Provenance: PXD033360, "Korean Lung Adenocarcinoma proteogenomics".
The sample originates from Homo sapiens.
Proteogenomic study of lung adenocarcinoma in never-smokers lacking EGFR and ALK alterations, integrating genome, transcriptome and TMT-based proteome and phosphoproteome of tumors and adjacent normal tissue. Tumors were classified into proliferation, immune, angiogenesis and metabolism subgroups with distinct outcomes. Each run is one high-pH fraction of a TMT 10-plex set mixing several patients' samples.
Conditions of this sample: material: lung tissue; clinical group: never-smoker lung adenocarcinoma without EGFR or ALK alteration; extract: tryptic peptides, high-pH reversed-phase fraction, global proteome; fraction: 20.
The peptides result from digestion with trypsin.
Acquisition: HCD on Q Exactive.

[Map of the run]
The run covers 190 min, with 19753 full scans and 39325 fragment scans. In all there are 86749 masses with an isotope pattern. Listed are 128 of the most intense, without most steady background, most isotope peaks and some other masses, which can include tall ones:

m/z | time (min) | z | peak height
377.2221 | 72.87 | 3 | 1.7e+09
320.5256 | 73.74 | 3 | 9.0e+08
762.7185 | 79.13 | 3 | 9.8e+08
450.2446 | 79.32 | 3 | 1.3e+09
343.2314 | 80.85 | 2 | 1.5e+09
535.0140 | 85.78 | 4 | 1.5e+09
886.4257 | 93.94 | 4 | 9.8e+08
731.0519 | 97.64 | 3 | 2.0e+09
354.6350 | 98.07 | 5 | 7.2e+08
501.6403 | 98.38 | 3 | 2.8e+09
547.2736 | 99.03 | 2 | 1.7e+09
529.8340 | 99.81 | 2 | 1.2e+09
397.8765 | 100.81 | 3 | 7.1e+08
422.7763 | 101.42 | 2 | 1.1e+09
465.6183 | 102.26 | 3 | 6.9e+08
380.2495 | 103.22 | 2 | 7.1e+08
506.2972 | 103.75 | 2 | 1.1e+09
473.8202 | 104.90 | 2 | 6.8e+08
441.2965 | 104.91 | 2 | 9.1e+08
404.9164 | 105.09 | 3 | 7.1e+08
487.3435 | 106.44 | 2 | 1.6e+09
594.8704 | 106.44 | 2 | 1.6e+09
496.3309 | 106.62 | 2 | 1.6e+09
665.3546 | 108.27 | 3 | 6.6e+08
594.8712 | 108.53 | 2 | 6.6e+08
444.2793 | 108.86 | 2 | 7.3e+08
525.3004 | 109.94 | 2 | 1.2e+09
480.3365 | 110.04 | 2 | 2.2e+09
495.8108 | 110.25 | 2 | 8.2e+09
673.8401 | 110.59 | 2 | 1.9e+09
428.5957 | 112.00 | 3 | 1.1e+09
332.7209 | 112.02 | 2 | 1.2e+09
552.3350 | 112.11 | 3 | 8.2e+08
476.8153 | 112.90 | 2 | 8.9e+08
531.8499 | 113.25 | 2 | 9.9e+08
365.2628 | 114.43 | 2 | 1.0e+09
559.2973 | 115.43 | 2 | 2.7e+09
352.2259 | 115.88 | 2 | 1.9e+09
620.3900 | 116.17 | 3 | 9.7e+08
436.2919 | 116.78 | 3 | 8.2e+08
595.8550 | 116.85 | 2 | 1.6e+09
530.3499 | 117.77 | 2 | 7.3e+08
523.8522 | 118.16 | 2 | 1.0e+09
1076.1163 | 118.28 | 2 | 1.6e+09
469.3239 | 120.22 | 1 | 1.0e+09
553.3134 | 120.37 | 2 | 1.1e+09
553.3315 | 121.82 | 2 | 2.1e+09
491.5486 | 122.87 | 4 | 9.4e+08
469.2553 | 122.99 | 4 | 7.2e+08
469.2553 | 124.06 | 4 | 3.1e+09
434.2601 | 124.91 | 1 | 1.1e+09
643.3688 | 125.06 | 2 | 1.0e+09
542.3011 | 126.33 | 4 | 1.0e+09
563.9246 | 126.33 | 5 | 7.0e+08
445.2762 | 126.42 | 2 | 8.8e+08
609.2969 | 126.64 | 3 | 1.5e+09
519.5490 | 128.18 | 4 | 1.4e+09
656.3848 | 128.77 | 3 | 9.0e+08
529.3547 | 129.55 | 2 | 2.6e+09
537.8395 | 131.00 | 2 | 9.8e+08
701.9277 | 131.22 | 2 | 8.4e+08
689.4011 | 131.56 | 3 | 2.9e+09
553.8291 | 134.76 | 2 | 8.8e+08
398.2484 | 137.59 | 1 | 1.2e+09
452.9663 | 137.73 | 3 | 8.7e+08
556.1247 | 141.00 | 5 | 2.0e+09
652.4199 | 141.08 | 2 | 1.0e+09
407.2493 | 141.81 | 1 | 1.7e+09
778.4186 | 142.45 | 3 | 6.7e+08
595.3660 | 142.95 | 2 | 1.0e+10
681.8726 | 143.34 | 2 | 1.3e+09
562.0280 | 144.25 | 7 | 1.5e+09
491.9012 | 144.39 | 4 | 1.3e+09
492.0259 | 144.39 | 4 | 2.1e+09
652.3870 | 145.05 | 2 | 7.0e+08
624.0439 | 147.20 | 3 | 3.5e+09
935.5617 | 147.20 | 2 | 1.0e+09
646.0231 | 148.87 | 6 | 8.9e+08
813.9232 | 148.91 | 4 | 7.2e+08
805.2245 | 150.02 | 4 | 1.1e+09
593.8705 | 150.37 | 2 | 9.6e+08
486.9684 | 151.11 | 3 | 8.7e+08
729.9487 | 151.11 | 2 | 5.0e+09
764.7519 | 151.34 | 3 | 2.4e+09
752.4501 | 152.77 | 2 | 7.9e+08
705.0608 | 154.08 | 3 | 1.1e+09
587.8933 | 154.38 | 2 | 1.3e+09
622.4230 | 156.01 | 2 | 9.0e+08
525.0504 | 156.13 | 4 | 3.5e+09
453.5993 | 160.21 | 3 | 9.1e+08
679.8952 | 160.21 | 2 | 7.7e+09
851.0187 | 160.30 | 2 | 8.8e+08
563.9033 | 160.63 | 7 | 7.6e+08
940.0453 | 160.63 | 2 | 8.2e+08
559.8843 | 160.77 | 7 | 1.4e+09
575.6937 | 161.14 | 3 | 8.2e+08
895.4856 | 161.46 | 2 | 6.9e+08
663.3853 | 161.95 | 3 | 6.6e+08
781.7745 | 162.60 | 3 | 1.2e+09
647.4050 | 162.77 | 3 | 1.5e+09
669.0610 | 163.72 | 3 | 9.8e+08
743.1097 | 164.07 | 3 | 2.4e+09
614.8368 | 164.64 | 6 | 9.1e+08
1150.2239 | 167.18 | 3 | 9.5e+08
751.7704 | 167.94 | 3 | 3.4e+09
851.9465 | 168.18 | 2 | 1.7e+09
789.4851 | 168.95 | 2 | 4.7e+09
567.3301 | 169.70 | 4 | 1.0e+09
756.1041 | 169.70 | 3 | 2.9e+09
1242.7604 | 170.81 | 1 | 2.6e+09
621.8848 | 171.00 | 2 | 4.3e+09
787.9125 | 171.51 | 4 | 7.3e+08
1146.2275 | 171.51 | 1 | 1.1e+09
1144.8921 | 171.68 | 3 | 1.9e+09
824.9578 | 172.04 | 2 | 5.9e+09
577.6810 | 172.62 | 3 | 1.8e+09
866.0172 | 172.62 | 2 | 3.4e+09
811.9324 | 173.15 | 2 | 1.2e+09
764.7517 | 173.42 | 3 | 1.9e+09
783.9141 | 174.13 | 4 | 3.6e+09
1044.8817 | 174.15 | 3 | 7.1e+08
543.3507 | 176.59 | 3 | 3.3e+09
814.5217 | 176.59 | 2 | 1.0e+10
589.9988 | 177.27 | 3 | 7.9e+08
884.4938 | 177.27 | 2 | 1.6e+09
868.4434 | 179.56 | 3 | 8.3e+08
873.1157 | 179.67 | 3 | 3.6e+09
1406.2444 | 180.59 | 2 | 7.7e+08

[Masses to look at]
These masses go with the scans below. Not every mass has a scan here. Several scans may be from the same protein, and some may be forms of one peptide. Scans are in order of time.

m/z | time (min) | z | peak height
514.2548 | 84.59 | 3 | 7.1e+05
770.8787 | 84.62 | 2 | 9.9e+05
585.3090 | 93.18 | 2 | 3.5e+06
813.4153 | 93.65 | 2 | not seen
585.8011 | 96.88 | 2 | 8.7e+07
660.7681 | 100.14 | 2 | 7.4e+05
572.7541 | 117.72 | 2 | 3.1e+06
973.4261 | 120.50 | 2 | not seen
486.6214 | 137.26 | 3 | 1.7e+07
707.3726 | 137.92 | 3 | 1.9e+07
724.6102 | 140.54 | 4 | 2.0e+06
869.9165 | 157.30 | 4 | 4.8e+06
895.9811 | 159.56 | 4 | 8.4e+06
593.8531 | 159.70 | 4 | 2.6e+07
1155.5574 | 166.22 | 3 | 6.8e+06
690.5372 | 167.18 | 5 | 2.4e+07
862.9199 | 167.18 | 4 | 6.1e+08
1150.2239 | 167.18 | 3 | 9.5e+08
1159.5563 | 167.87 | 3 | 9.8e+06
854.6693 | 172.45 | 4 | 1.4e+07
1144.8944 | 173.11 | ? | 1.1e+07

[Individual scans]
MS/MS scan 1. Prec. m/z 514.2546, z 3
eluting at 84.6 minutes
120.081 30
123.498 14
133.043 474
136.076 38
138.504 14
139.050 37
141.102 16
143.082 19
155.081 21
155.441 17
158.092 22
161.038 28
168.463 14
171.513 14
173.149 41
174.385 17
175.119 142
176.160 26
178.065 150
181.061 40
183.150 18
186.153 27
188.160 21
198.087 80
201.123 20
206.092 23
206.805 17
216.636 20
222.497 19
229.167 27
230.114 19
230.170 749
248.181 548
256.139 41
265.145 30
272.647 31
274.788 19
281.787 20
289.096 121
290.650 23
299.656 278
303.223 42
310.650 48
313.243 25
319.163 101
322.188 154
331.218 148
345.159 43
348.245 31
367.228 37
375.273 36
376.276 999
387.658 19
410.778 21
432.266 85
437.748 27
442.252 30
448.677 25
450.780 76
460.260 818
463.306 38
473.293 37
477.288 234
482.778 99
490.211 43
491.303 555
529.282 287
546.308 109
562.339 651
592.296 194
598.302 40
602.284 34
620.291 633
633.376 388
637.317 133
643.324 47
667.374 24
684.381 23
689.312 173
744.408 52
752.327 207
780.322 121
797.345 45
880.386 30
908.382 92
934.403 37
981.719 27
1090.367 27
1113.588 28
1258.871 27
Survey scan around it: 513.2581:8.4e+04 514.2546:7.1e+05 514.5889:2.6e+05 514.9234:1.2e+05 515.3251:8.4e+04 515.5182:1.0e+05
Annotation: y1 (376.276), y2 (491.303), y3 (562.339), y4 (633.376), b1 (331.218), b2 (460.260), b3 (620.291), b4 (780.322), b5 (908.382), y2-H2O (473.293), y5-NH3 (744.408), b2-H2O (442.252), b3-H2O (602.284), a1 (303.223), a2 (432.266), a3 (592.296), a4 (752.327), a5 (880.386), int AA (143.082), int C(+57.02)Q (289.096), immonium C(cam) (133.043), tag ion (230.170)
Proposed peptides:
1. (+229.16)-TEC(+57.02)C(+57.02)QAADK(+229.16) (confidence 99%)
Protein: Albumin (ALB, P02768)

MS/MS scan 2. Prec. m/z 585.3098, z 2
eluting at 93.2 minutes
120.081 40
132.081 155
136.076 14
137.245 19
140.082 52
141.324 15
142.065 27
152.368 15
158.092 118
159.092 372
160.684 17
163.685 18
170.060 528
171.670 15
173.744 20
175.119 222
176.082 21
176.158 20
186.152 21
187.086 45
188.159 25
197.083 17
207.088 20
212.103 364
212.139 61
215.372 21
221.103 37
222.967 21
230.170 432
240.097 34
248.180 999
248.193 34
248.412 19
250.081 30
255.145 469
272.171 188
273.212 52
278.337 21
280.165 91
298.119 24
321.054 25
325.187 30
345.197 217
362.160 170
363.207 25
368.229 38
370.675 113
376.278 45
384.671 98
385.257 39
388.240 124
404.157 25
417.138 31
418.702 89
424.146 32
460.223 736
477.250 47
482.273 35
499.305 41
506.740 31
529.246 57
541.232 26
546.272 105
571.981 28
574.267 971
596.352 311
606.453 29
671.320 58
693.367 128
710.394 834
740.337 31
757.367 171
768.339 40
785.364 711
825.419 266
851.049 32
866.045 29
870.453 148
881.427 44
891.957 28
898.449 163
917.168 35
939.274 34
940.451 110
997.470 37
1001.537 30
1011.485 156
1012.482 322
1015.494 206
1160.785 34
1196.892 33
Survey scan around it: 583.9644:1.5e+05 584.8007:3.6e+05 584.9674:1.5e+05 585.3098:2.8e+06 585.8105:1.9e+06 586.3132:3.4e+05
Annotation: y1 (175.119), y2 (272.171), y3 (385.257), y5 (596.352), y6 (710.394), y7 (825.419), b1 (345.197), b2 (460.223), b3 (574.267), b4 (671.320), b5 (785.364), b6 (898.449), y1-NH3 (158.092), y2-NH3 (255.145), y3-NH3 (368.229), y4-NH3 (482.273), y6-NH3 (693.367), b5-NH3 (768.339), b6-NH3 (881.427), a3 (546.272), a5 (757.367), a6 (870.453), int NP (212.103), int PNL (325.187), tag ion (230.170)
Proposed peptides:
1. (+229.16)-DDNPNLPR (confidence 99%)
Protein: Albumin (ALB, P02768)

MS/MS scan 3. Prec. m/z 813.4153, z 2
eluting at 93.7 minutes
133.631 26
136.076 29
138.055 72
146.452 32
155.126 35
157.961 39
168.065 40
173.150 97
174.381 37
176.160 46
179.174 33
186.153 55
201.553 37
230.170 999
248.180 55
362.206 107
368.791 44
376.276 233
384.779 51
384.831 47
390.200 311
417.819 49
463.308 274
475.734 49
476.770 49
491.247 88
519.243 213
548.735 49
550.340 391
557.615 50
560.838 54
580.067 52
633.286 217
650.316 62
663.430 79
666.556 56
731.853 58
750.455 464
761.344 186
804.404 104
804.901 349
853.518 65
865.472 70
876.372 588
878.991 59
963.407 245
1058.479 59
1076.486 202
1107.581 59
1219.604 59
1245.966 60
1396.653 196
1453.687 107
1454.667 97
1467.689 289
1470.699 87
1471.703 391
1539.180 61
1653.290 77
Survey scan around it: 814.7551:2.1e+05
Annotation: y1 (376.276), y2 (463.308), y3 (550.340), y4 (663.430), y5 (750.455), y8 (1107.581), b1 (390.200), b2 (519.243), b3 (633.286), b4 (761.344), b5 (876.372), b6 (963.407), b7 (1076.486), y9-NH3 (1219.604), b7-H2O (1058.479), a1 (362.206), a2 (491.247), parent-H2O²⁺ (804.404), parent-NH3²⁺ (804.901), tag ion (230.170)
Proposed peptides:
1. (+229.16)-C(+57.02)ENQDSISSK(+229.16) (confidence 99%)
Protein: Albumin (ALB, P02768)

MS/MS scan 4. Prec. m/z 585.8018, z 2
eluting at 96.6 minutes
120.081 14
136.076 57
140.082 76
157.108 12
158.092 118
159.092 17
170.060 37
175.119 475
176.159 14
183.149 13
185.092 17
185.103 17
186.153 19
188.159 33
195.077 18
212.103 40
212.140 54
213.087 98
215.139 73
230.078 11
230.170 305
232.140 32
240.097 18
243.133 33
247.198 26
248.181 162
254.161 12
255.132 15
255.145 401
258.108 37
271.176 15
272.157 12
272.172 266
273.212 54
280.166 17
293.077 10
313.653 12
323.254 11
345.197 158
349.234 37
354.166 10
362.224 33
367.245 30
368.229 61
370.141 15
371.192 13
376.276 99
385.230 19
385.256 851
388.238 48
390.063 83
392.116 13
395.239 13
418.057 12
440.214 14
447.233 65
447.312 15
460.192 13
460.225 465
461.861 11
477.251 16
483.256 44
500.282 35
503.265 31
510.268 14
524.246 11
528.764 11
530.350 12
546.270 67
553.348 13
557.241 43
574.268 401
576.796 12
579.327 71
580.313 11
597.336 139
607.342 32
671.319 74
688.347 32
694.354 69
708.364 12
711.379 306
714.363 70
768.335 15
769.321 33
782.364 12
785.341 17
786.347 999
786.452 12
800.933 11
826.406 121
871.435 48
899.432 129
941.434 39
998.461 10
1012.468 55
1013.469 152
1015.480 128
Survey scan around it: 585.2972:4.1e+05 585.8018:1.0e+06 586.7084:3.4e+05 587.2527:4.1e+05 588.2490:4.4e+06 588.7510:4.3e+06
Relative to scan 2, this peptide measures about 0.98 Da heavier. Recurring here: that scan's b1, b2, b3, b4, y1, y2 and y3. Moved by the same mass: scan 2's b5 to 786.347, b6 to 899.432, y5 to 597.336, y6 to 711.379, y7 to 826.406.
Annotation: y1 (175.119), y2 (272.172), y3 (385.256), y4 (500.282), y5 (597.336), y6 (711.379), y7 (826.406), b1 (345.197), b2 (460.225), b3 (574.268), b4 (671.319), b5 (786.347), b6 (899.432), y1-H2O (157.108), y1-NH3 (158.092), y2-H2O (254.161), y2-NH3 (255.145), y3-H2O (367.245), y3-NH3 (368.229), y4-NH3 (483.256), y5-NH3 (580.313), y6-NH3 (694.354), b3-NH3 (557.241), b5-H2O (768.335), b5-NH3 (769.321), a3 (546.270), a6 (871.435), parent-H2O²⁺ (576.796), int PN(+0.98)-CO (185.092), int NP (212.103), int PN(+0.98) (213.087), int DN (230.078), int NPN(+0.98)L (440.214), tag ion (230.170)
Proposed peptides:
1. (+229.16)-DDNPN(+0.98)LPR (confidence 99%)
Protein: Albumin (ALB, P02768)

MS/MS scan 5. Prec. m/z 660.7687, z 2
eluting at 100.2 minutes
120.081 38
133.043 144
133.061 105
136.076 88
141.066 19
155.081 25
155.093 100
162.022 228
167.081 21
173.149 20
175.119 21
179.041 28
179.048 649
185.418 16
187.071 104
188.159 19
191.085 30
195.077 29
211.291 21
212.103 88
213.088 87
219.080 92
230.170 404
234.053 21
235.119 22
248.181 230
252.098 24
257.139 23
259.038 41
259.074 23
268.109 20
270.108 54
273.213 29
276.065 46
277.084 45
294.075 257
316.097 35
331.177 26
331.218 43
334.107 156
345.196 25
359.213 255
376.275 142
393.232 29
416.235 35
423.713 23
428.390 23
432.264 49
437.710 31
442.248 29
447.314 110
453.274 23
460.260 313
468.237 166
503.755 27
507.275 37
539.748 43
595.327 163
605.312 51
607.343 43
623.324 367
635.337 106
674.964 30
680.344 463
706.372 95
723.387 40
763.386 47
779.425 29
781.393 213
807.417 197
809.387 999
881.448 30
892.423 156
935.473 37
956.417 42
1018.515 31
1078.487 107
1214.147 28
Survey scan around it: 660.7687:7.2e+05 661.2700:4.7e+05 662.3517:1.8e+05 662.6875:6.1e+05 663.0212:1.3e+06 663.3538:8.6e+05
Annotation: y1 (179.048), y2 (294.075), b1 (359.213), b2 (460.260), b3 (623.324), b4 (680.344), b5 (809.387), b6 (956.417), y2-H2O (276.065), b2-H2O (442.248), b3-H2O (605.312), b6-CH4SO (892.423), b8-CH4SO (1078.487), a1 (331.218), a2 (432.264), a3 (595.327), a5 (781.393), int GE (187.071), int M(+15.99)A-CO (191.085), int M(+15.99)A (219.080), int EM(+15.99)-H2O (259.074), int EM(+15.99) (277.084), int GEM(+15.99)-H2O (316.097), int GEM(+15.99) (334.107), immonium C(cam) (133.043), immonium Y (136.076), tag ion (230.170)
Proposed peptides:
1. (+229.16)-ETYGEM(+15.99)ADC(+57.02) (confidence 99%)
Protein: Albumin (ALB, P02768)

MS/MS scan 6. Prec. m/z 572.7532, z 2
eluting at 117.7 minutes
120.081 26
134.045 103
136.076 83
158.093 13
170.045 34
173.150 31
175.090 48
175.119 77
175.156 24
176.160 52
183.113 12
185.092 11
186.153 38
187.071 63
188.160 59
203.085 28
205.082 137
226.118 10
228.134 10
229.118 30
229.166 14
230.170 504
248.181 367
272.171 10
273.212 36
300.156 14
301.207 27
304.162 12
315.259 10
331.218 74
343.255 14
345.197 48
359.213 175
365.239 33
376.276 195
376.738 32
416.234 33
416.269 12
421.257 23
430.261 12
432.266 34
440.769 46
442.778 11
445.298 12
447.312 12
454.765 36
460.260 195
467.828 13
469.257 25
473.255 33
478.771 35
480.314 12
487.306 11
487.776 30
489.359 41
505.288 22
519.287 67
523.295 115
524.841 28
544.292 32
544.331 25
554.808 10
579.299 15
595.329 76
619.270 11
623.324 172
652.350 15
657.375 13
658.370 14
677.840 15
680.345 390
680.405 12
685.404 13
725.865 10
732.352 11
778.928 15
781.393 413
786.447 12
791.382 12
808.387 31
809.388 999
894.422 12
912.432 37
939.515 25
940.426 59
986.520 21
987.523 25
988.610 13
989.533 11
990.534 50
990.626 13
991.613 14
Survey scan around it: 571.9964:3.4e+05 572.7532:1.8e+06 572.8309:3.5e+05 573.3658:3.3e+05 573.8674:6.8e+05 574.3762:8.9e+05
Compared with scan 5, the neutral mass is about 176.03 Da lighter. Recurring here: that scan's b1, b2, b3, b4 and b5.
Annotation: y1 (134.045), y2 (205.082), b1 (359.213), b2 (460.260), b3 (623.324), b4 (680.345), b5 (809.388), b6 (940.426), y2-H2O (187.071), b5-H2O (791.382), a1 (331.218), a2 (432.266), a3 (595.329), a4 (652.350), a5 (781.393), a6 (912.432), int MA-CO (175.090), int MA (203.085), immonium Y (136.076), tag ion (230.170)
Proposed peptides:
1. (+229.16)-ETYGEMAD (confidence 99%)
Protein: Albumin (ALB, P02768)

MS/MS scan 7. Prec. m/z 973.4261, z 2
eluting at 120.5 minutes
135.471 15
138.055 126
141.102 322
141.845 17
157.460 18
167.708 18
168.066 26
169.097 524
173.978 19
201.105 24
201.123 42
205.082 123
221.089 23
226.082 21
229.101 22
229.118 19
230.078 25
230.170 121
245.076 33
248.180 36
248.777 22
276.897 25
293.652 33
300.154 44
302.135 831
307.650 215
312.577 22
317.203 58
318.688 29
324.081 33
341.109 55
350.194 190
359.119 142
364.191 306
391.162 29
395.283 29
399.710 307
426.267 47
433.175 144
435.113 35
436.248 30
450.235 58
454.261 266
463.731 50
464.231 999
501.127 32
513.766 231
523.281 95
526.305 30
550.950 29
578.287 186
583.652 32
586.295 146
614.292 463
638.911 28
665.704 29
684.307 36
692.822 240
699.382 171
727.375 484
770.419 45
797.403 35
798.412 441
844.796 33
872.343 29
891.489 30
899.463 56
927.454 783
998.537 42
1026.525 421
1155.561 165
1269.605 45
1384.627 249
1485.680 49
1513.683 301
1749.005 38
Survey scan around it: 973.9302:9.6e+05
Annotation: y2 (205.082), y3 (302.135), y4 (433.175), b1 (317.203), b2 (454.261), b3 (614.292), b4 (727.375), b5 (798.412), b6 (927.454), b7 (1026.525), b7²⁺ (513.766), b8 (1155.561), b8²⁺ (578.287), b9 (1269.605), b10 (1384.627), b10²⁺ (692.822), b11 (1513.683), b2-H2O (436.248), b10-NH3²⁺ (684.307), a2 (426.267), a3 (586.295), a4 (699.382), a5 (770.419), a6 (899.463), a11 (1485.680), int PA-CO (141.102), int PA (169.097), int MP-CO (201.105), int EV-CO (201.123), int MP (229.101), int EV (229.118), int ND (230.078), int DE (245.076), int AEV (300.154), int END-H2O (341.109), int END (359.119), tag ion (230.170)
Proposed peptides:
1. (+229.16)-SHC(+57.02)IAEVENDEMPAD (confidence 99%)
Protein: Albumin (ALB, P02768)

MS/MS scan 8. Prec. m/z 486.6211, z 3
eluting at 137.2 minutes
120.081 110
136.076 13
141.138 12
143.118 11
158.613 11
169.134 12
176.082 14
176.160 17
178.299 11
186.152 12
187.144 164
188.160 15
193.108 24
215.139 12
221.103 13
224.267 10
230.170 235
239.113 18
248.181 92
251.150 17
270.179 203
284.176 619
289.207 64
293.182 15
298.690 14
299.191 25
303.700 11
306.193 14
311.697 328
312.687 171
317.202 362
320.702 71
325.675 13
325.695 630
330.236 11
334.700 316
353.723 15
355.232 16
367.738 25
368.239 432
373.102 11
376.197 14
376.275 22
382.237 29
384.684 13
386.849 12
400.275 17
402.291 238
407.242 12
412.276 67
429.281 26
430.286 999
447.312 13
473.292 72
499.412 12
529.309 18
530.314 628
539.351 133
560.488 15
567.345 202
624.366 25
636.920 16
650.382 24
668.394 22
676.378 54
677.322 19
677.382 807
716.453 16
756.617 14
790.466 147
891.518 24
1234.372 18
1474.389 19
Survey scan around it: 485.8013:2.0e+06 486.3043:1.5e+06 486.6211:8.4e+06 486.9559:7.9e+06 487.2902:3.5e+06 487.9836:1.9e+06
Annotation: y1 (376.275), y2 (473.292), y3 (530.314), y4 (677.382), y5 (790.466), y6 (891.518), b1 (317.202), b2 (430.286), b3 (567.345), b3²⁺ (284.176), b4 (668.394), b4²⁺ (334.700), b2-H2O (412.276), b4-H2O (650.382), b4-H2O²⁺ (325.695), b5-H2O²⁺ (382.237), a1 (289.207), a2 (402.291), a3 (539.351), int TL-CO (187.144), int TL (215.139), int HT-H2O (221.103), int HT (239.113), int LH (251.150), immonium F (120.081), tag ion (230.170)
Proposed peptides:
1. (+229.16)-SLHTLFGD(-18.01)K(+229.16) (confidence 90%)
Protein: Albumin (ALB, P02768)

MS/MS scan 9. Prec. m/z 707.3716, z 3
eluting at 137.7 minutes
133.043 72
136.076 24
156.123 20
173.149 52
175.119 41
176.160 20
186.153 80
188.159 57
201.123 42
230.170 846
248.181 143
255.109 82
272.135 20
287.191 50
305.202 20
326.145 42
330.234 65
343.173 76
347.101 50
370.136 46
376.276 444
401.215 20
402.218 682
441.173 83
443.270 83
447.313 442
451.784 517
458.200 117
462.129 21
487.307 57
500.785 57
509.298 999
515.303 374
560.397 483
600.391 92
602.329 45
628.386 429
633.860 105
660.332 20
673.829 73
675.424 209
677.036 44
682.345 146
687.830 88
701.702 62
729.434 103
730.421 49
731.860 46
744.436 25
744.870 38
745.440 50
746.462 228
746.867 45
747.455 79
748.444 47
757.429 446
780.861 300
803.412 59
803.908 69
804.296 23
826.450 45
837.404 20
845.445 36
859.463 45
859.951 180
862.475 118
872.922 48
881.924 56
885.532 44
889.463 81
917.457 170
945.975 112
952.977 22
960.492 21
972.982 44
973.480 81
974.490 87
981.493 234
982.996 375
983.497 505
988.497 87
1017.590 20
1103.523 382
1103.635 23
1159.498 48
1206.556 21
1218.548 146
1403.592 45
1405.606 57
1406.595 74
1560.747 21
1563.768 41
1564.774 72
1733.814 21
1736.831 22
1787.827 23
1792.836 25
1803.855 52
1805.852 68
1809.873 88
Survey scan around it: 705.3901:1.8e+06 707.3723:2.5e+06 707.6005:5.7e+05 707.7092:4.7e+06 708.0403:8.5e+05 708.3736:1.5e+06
Annotation: y1 (376.276), y2 (447.313), y3 (560.397), y4 (675.424), y5 (746.462), y6²⁺ (451.784), y7 (1017.590), y7²⁺ (509.298), y9²⁺ (602.329), y10²⁺ (682.345), y11²⁺ (746.867), y12²⁺ (803.412), y13²⁺ (859.951), b1 (287.191), b2 (402.218), b3 (515.303), b4 (628.386), b5 (757.429), b6 (917.457), b7 (988.497), b8 (1103.523), b9 (1218.548), b10²⁺ (687.830), b12²⁺ (780.861), b13²⁺ (837.404), b14²⁺ (872.922), y5-NH3 (729.434), y6-NH3 (885.532), y6-NH3²⁺ (443.270), y7-NH3²⁺ (500.785), y10-NH3²⁺ (673.829), a3 (487.307), a4 (600.391), a6 (889.463), parent-NH3³⁺ (701.702), int DR (272.135), int DRA (343.173), int C(+57.02)AD (347.101), int ADDR (458.200), int C(+57.02)ADD (462.129), immonium C(cam) (133.043), tag ion (230.170), y12²⁺ isotope (803.908)
Proposed peptides:
1. (+229.16)-GDLLEC(+57.02)ADDRADLAK(+229.16) (confidence 99%)
Protein: Albumin (ALB, P02768)

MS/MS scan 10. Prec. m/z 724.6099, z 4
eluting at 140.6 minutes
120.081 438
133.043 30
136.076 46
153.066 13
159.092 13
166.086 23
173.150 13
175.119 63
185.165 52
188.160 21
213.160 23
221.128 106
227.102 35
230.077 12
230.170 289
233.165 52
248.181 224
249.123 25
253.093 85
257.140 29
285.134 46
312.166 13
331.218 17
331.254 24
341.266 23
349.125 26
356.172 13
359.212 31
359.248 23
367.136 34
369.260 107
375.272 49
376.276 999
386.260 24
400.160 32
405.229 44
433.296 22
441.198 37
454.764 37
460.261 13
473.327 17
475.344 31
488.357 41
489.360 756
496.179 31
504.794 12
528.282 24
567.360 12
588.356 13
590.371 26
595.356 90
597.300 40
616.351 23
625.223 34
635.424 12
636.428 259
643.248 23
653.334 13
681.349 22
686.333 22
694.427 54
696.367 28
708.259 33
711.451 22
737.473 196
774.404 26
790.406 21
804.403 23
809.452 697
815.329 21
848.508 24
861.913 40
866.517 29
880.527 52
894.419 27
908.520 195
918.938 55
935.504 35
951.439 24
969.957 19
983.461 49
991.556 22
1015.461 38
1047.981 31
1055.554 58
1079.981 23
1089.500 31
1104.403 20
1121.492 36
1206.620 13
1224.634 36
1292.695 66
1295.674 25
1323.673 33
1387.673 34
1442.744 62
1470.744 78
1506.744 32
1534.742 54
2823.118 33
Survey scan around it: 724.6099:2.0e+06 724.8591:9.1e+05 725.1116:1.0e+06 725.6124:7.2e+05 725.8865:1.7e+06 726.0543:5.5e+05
Annotation: y1 (376.276), y2 (489.360), y3 (636.428), y4 (737.473), y5 (866.517), y8 (1224.634), y9²⁺ (681.349), y11²⁺ (790.406), b2 (213.160), b3 (369.260), b5 (595.356), b6 (694.427), b7 (809.452), b7²⁺ (405.229), b8 (908.520), b8²⁺ (454.764), b9 (1055.554), b9²⁺ (528.282), b12 (1387.673), b13 (1534.742), b17²⁺ (1015.461), b18²⁺ (1079.981), y1-NH3 (359.248), y5-H2O (848.508), y8-H2O (1206.620), b9-CH4SO (991.556), b12-CH4SO (1323.673), b13-CH4SO (1470.744), b19-H2O²⁺ (1121.492), a2 (185.165), a3 (341.266), a5 (567.360), a8 (880.527), a13 (1506.744), int TF-CO (221.128), int PE (227.102), int DN (230.077), int TF (249.123), int HD (253.093), int FH-CO (257.140), int FH (285.134), int AFH (356.172), int HDN (367.136), int FHD (400.160), int PEVD (441.198), int HDNE (496.179), immonium F (120.081), immonium C(cam) (133.043), tag ion (230.170)
Proposed peptides:
1. LVRPEVDVM(+15.99)C(+57.02)TAFHDNEETFLK(+229.16) (confidence 99%)
Protein: Albumin (ALB, P02768)

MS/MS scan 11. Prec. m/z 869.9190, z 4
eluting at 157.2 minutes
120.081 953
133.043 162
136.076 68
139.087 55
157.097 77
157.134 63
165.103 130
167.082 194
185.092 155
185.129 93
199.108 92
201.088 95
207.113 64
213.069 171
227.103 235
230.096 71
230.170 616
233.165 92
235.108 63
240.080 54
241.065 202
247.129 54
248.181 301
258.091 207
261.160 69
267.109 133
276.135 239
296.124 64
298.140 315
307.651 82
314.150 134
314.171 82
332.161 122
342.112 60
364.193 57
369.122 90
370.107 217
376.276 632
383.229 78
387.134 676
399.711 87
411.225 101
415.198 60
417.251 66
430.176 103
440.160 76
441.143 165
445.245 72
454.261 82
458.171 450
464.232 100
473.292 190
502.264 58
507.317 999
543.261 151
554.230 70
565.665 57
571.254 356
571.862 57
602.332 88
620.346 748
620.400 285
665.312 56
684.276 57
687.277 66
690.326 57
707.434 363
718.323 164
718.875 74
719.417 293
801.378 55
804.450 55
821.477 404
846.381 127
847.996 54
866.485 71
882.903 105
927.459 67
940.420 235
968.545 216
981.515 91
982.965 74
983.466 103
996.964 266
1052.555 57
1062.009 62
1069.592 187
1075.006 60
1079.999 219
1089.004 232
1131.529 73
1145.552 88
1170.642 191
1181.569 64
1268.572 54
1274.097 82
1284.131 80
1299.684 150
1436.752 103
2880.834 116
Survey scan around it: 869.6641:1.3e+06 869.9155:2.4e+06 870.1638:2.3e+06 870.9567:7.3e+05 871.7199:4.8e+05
Annotation: y1 (376.276), y3 (620.346), y4 (719.417), y5 (866.485), y6 (981.515), y7 (1052.555), y11 (1436.752), y11²⁺ (718.875), b2 (454.261), b3²⁺ (307.651), b4²⁺ (364.193), b5²⁺ (399.711), b6 (927.459), b6²⁺ (464.232), y2-H2O (473.292), y3-H2O (602.332), int IAE (314.171), immonium F (120.081), immonium C(cam) (133.043), tag ion (230.170)
Proposed peptides:
1. (+229.16)-SHC(+57.02)IAEVENDEMPADLP(+15.99)SLAADFVES(+27.99)K(+229.16) (confidence 35%)
2. something else (confidence 65%)
Protein: Albumin (ALB, P02768), if the peptide is right

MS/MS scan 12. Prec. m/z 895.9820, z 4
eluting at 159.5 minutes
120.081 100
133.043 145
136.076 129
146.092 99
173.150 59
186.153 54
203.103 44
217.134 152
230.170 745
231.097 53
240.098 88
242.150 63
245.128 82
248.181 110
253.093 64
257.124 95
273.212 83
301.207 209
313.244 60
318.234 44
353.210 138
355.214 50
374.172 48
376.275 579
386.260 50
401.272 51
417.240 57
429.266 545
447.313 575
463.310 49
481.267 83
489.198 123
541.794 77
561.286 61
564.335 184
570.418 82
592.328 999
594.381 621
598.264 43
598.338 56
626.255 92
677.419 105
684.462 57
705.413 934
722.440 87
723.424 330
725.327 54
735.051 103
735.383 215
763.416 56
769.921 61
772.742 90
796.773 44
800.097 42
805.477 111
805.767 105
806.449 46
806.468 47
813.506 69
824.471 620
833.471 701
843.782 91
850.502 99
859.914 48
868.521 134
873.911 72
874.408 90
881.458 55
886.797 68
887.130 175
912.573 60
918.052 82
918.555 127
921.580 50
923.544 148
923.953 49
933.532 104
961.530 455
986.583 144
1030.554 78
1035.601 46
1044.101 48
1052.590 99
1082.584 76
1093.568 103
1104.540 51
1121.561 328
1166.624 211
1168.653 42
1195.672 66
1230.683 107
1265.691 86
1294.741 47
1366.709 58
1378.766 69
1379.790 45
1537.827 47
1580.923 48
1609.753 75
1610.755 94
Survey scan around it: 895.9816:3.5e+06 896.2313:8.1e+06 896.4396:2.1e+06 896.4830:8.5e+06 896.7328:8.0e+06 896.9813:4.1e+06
Annotation: y1 (376.275), y2 (447.313), y3 (594.381), y4 (723.424), y5 (824.471), y6 (923.544), y7 (1052.590), y8 (1166.624), y9 (1265.691), y10 (1378.766), y11²⁺ (868.521), y12²⁺ (918.052), y13²⁺ (986.583), y14²⁺ (1044.101), y17²⁺ (1230.683), b1 (301.207), b2 (429.266), b3 (592.328), b4 (705.413), b5 (833.471), b6 (961.530), b7 (1121.561), b11 (1609.753), b12²⁺ (873.911), b14³⁺ (735.051), b15³⁺ (772.742), b16³⁺ (805.767), b17³⁺ (843.782), b18³⁺ (886.797), y4-H2O²⁺ (353.210), b7-NH3 (1104.540), a1 (273.212), a2 (401.272), a3 (564.335), a4 (677.419), a5 (805.477), a6 (933.532), a7 (1093.568), int TE-CO (203.103), int PF-CO (217.134), int TE (231.097), int LQ (242.150), int PF (245.128), int DH (253.093), int QQ (257.124), int PFE (374.172), int PFED (489.198), int VK(+229.16)L (570.418), int PFEDH (626.255), int K(+229.16)LVN (684.462), int PFEDHV (725.327), immonium F (120.081), immonium C(cam) (133.043), immonium Y (136.076), tag ion (230.170), b14³⁺ isotope (735.383), b12²⁺ isotope (874.408), b18³⁺ isotope (887.130), y12²⁺ isotope (918.555), b11 isotope (1610.755)
Proposed peptides:
1. (+229.16)-AQYLQQC(+57.02)PFEDHVK(+229.16)LVNEVTEFAK(+229.16) (confidence 99%)
Protein: Albumin (ALB, P02768)

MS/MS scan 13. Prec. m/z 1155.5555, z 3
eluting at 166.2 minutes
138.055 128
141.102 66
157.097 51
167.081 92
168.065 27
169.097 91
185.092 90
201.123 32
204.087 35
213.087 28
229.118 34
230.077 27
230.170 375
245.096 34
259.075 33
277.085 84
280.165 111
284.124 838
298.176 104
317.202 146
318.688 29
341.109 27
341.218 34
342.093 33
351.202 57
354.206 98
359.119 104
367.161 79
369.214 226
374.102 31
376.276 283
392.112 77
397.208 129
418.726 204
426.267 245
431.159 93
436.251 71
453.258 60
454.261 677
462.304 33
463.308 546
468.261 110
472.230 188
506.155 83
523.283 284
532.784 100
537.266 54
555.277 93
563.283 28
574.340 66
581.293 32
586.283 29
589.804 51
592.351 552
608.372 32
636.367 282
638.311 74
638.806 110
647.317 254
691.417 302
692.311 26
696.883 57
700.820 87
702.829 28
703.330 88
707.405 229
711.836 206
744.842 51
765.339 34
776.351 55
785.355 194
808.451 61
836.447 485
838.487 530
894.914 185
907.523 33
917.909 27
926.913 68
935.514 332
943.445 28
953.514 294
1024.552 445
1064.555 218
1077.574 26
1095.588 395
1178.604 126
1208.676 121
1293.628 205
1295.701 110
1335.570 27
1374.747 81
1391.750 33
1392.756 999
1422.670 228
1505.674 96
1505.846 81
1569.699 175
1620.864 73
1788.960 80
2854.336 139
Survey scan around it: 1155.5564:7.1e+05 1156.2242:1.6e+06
Annotation: -
Proposed peptides: unidentified

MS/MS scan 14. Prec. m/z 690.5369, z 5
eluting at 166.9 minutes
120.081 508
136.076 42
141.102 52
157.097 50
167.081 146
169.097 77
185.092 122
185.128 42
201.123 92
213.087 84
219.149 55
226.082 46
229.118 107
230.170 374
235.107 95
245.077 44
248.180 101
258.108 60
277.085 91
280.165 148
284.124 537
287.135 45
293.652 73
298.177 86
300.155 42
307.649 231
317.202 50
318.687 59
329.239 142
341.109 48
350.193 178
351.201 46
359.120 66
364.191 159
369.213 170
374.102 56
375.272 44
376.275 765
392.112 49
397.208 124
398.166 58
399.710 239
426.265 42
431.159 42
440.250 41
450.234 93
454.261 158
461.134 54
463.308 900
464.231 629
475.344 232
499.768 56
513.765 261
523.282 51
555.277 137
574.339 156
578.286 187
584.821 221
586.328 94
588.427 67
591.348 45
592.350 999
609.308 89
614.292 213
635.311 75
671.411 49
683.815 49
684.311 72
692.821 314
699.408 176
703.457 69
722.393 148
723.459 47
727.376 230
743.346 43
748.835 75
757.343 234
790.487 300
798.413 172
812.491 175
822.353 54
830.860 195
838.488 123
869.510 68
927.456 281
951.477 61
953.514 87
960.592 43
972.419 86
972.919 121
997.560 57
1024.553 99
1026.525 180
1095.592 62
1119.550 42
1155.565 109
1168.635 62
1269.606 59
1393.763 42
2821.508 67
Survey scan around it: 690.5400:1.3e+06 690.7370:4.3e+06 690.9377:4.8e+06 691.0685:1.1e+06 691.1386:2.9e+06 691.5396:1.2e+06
Against scan 7, the neutral mass is about 1502.81 Da heavier. The peaks in common include scan 7's b5, b6, b7, b7²⁺, b8, b8²⁺, b9 and b10²⁺.
Annotation: y1 (376.275), y2 (463.308), y3 (592.350), y5 (838.488), y6 (953.514), y7 (1024.553), y8 (1095.592), b1 (317.202), b2 (454.261), b3 (614.292), b3²⁺ (307.649), b4 (727.376), b4²⁺ (364.191), b5 (798.413), b5²⁺ (399.710), b6 (927.456), b6²⁺ (464.231), b7 (1026.525), b7²⁺ (513.765), b8 (1155.565), b8²⁺ (578.286), b9 (1269.606), b9²⁺ (635.311), b10²⁺ (692.821), b11²⁺ (757.343), b12²⁺ (830.860), b15²⁺ (972.419), y3-H2O (574.339), b10-H2O²⁺ (683.815), b10-NH3²⁺ (684.311), b11-NH3²⁺ (748.835), b12-NH3²⁺ (822.353), a2 (426.265), int PA-CO (141.102), int PS-CO (157.097), int PS-H2O (167.081), int PA (169.097), int PS (185.092), int IA (185.128), int SL (201.123), int EV (229.118), int DE (245.077), int AAD (258.108), int EM(+15.99) (277.085), int LPS-H2O (280.165), int PAD (284.124), int LPS (298.177), int AEV (300.155), int END-H2O (341.109), int END (359.120), int PSLA (369.213), int DEM(+15.99)-H2O (374.102), int DEM(+15.99) (392.112), int PADL (397.208), int M(+15.99)PAD (431.159), int PSLAA (440.250), int PSLAAD (555.277), immonium F (120.081), tag ion (230.170), b15²⁺ isotope (972.919)
Proposed peptides:
1. (+229.16)-SHC(+57.02)IAEVENDEM(+15.99)PADLPSLAADFVESK(+229.16) (confidence 99%)
Protein: Albumin (ALB, P02768)

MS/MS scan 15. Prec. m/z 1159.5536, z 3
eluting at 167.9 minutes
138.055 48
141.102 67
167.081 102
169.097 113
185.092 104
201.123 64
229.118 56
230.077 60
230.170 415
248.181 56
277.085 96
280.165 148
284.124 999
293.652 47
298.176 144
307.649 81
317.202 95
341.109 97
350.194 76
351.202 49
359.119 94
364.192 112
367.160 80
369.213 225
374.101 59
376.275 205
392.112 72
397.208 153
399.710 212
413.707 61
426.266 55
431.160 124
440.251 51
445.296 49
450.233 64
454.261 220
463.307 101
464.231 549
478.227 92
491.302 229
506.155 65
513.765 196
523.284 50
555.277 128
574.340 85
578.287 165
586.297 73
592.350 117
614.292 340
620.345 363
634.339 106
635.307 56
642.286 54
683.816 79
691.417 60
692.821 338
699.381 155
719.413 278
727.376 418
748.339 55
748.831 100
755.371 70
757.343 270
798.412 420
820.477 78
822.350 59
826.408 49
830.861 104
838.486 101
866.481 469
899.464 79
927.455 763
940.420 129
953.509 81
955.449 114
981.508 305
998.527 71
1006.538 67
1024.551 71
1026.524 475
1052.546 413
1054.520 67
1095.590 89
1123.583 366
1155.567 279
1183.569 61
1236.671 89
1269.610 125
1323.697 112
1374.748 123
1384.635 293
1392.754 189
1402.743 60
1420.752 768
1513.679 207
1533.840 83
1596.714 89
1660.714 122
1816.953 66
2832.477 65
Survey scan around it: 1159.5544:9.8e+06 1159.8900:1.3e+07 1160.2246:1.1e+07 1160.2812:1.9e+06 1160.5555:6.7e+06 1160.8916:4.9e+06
Relative to scan 14, this peptide measures about 27.99 Da heavier. The peaks in common include that scan's b8, b8²⁺, b9, b9²⁺, b10²⁺, b11²⁺, b12²⁺ and y1. Shifted by that mass: that scan's y2 to 491.302, y3 to 620.345, y5 to 866.481, y6 to 981.508, y7 to 1052.546.
Annotation: y1 (376.275), y2 (491.302), y3 (620.345), y4 (719.413), y5 (866.481), y6 (981.508), y7 (1052.546), y8 (1123.583), y9 (1236.671), y10 (1323.697), y11 (1420.752), y12 (1533.840), y15 (1816.953), b1 (317.202), b2 (454.261), b3 (614.292), b3²⁺ (307.649), b4 (727.376), b4²⁺ (364.192), b5 (798.412), b5²⁺ (399.710), b6 (927.455), b6²⁺ (464.231), b7 (1026.524), b7²⁺ (513.765), b8 (1155.567), b8²⁺ (578.287), b9 (1269.610), b9²⁺ (635.307), b10 (1384.635), b10²⁺ (692.821), b11 (1513.679), b11²⁺ (757.343), b12 (1660.714), b12²⁺ (830.861), y4-H2O²⁺ (351.202), y11-H2O (1402.743), b10-H2O²⁺ (683.816), b11-H2O²⁺ (748.339), b11-NH3²⁺ (748.831), b12-CH4SO (1596.714), b12-NH3²⁺ (822.350), a2 (426.266), a3 (586.297), a4 (699.381), a6 (899.464), a7 (998.527), int PA-CO (141.102), int PS-H2O (167.081), int PA (169.097), int PS (185.092), int SL (201.123), int EV (229.118), int ND (230.077), int EM(+15.99) (277.085), int LPS-H2O (280.165), int PAD (284.124), int LPS (298.176), int END-H2O (341.109), int END (359.119), int PSLA (369.213), int DEM(+15.99)-H2O (374.101), int DEM(+15.99) (392.112), int PADL (397.208), int M(+15.99)PAD (431.160), int PSLAA (440.251), int NDEM(+15.99) (506.155), int PSLAAD (555.277), tag ion (230.170)
Proposed peptides:
1. (+229.16)-SHC(+57.02)IAEVENDEM(+15.99)PADLPSLAADFVES(+27.99)K(+229.16) (confidence 65%)
2. something else (confidence 35%)
Protein: Albumin (ALB, P02768), if the peptide is right

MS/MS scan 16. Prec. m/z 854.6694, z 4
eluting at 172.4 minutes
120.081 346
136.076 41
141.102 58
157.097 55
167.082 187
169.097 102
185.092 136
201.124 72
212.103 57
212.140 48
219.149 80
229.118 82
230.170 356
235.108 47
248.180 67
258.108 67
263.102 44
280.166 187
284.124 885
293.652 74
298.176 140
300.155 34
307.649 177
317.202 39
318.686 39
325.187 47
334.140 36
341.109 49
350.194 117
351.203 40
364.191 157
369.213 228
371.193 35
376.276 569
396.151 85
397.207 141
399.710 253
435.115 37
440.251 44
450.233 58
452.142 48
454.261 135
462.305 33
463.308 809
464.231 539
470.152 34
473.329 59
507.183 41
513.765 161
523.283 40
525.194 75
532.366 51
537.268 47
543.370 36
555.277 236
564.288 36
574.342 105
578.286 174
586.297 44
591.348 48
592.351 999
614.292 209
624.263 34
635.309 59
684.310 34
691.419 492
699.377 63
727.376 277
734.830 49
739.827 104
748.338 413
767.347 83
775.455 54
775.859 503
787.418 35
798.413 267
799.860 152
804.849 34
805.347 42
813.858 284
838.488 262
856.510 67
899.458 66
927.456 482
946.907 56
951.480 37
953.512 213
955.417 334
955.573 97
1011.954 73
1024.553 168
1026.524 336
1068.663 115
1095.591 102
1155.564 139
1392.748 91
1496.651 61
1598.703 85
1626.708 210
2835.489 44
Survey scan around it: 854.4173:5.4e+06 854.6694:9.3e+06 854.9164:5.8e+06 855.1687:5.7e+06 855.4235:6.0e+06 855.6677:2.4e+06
Annotation: y1 (376.276), y2 (463.308), y3 (592.351), y4 (691.419), y5 (838.488), y6 (953.512), y7 (1024.553), y8 (1095.591), y11 (1392.748), b1 (317.202), b2 (454.261), b3 (614.292), b3²⁺ (307.649), b4 (727.376), b4²⁺ (364.191), b5 (798.413), b5²⁺ (399.710), b6 (927.456), b6²⁺ (464.231), b7 (1026.524), b7²⁺ (513.765), b8 (1155.564), b8²⁺ (578.286), b10²⁺ (684.310), b11 (1496.651), y3-H2O (574.342), b11-H2O²⁺ (739.827), b12-H2O²⁺ (805.347), b15-H2O²⁺ (946.907), a3 (586.297), a4 (699.377), a6 (899.458), int PA-CO (141.102), int PS-CO (157.097), int PS-H2O (167.082), int PA (169.097), int PS (185.092), int SL (201.124), int EV (229.118), int DF-CO (235.108), int AAD (258.108), int DF (263.102), int LPS-H2O (280.166), int PAD (284.124), int LPS (298.176), int AEV (300.155), int ADF (334.140), int PSLA (369.213), int LAAD (371.193), int PADL (397.207), int PSLAA (440.251), int PSLAAD (555.277), immonium F (120.081), tag ion (230.170)
Proposed peptides:
1. (+229.16)-SHC(+57.02)IAEVEN(-17.03)DEMPADLPSLAADFVESK(+229.16) (confidence 45%)
2. something else (confidence 55%)
Protein: Albumin (ALB, P02768), if the peptide is right

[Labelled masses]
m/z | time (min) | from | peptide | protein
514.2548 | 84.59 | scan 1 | (+229.16)-TEC(+57.02)C(+57.02)QAADK(+229.16) | ALB
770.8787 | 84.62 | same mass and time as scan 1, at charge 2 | (+229.16)-TEC(+57.02)C(+57.02)QAADK(+229.16) | ALB
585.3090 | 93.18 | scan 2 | (+229.16)-DDNPNLPR | ALB
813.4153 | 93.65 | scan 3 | (+229.16)-C(+57.02)ENQDSISSK(+229.16) | ALB
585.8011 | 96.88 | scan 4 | (+229.16)-DDNPN(+0.98)LPR | ALB
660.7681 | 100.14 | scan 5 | (+229.16)-ETYGEM(+15.99)ADC(+57.02) | ALB
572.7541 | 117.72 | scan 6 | (+229.16)-ETYGEMAD | ALB
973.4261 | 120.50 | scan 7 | (+229.16)-SHC(+57.02)IAEVENDEMPAD | ALB
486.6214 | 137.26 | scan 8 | (+229.16)-SLHTLFGD(-18.01)K(+229.16) | ALB
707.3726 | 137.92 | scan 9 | (+229.16)-GDLLEC(+57.02)ADDRADLAK(+229.16) | ALB
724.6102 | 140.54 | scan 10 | LVRPEVDVM(+15.99)C(+57.02)TAFHDNEETFLK(+229.16) | ALB
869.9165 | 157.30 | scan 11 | (+229.16)-SHC(+57.02)IAEVENDEMPADLP(+15.99)SLAADFVES(+27.99)K(+229.16) (only a guess) | ALB, if the peptide is right
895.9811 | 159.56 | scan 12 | (+229.16)-AQYLQQC(+57.02)PFEDHVK(+229.16)LVNEVTEFAK(+229.16) | ALB
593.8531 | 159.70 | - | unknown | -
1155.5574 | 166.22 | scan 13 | unknown | -
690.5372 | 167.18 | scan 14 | (+229.16)-SHC(+57.02)IAEVENDEM(+15.99)PADLPSLAADFVESK(+229.16) | ALB
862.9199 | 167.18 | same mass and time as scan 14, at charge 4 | (+229.16)-SHC(+57.02)IAEVENDEM(+15.99)PADLPSLAADFVESK(+229.16) | ALB
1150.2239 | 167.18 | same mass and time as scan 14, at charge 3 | (+229.16)-SHC(+57.02)IAEVENDEM(+15.99)PADLPSLAADFVESK(+229.16) | ALB
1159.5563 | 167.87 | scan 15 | (+229.16)-SHC(+57.02)IAEVENDEM(+15.99)PADLPSLAADFVES(+27.99)K(+229.16) (uncertain) | ALB, if the peptide is right
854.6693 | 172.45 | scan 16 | (+229.16)-SHC(+57.02)IAEVEN(-17.03)DEMPADLPSLAADFVESK(+229.16) (only a guess) | ALB, if the peptide is right
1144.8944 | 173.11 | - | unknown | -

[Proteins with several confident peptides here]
- Scans 1, 2, 3, 4, 5, 6, 7, 8, 9, 10, 12 and 14: 11 peptides of Albumin (ALB, P02768). These scans cover residues 52-75, 89-97, 106-114, 131-160, 190-198, 272-286, 289-298 and 311-337 of its 609 residues. Scans 11, 15 and 16 may belong here too.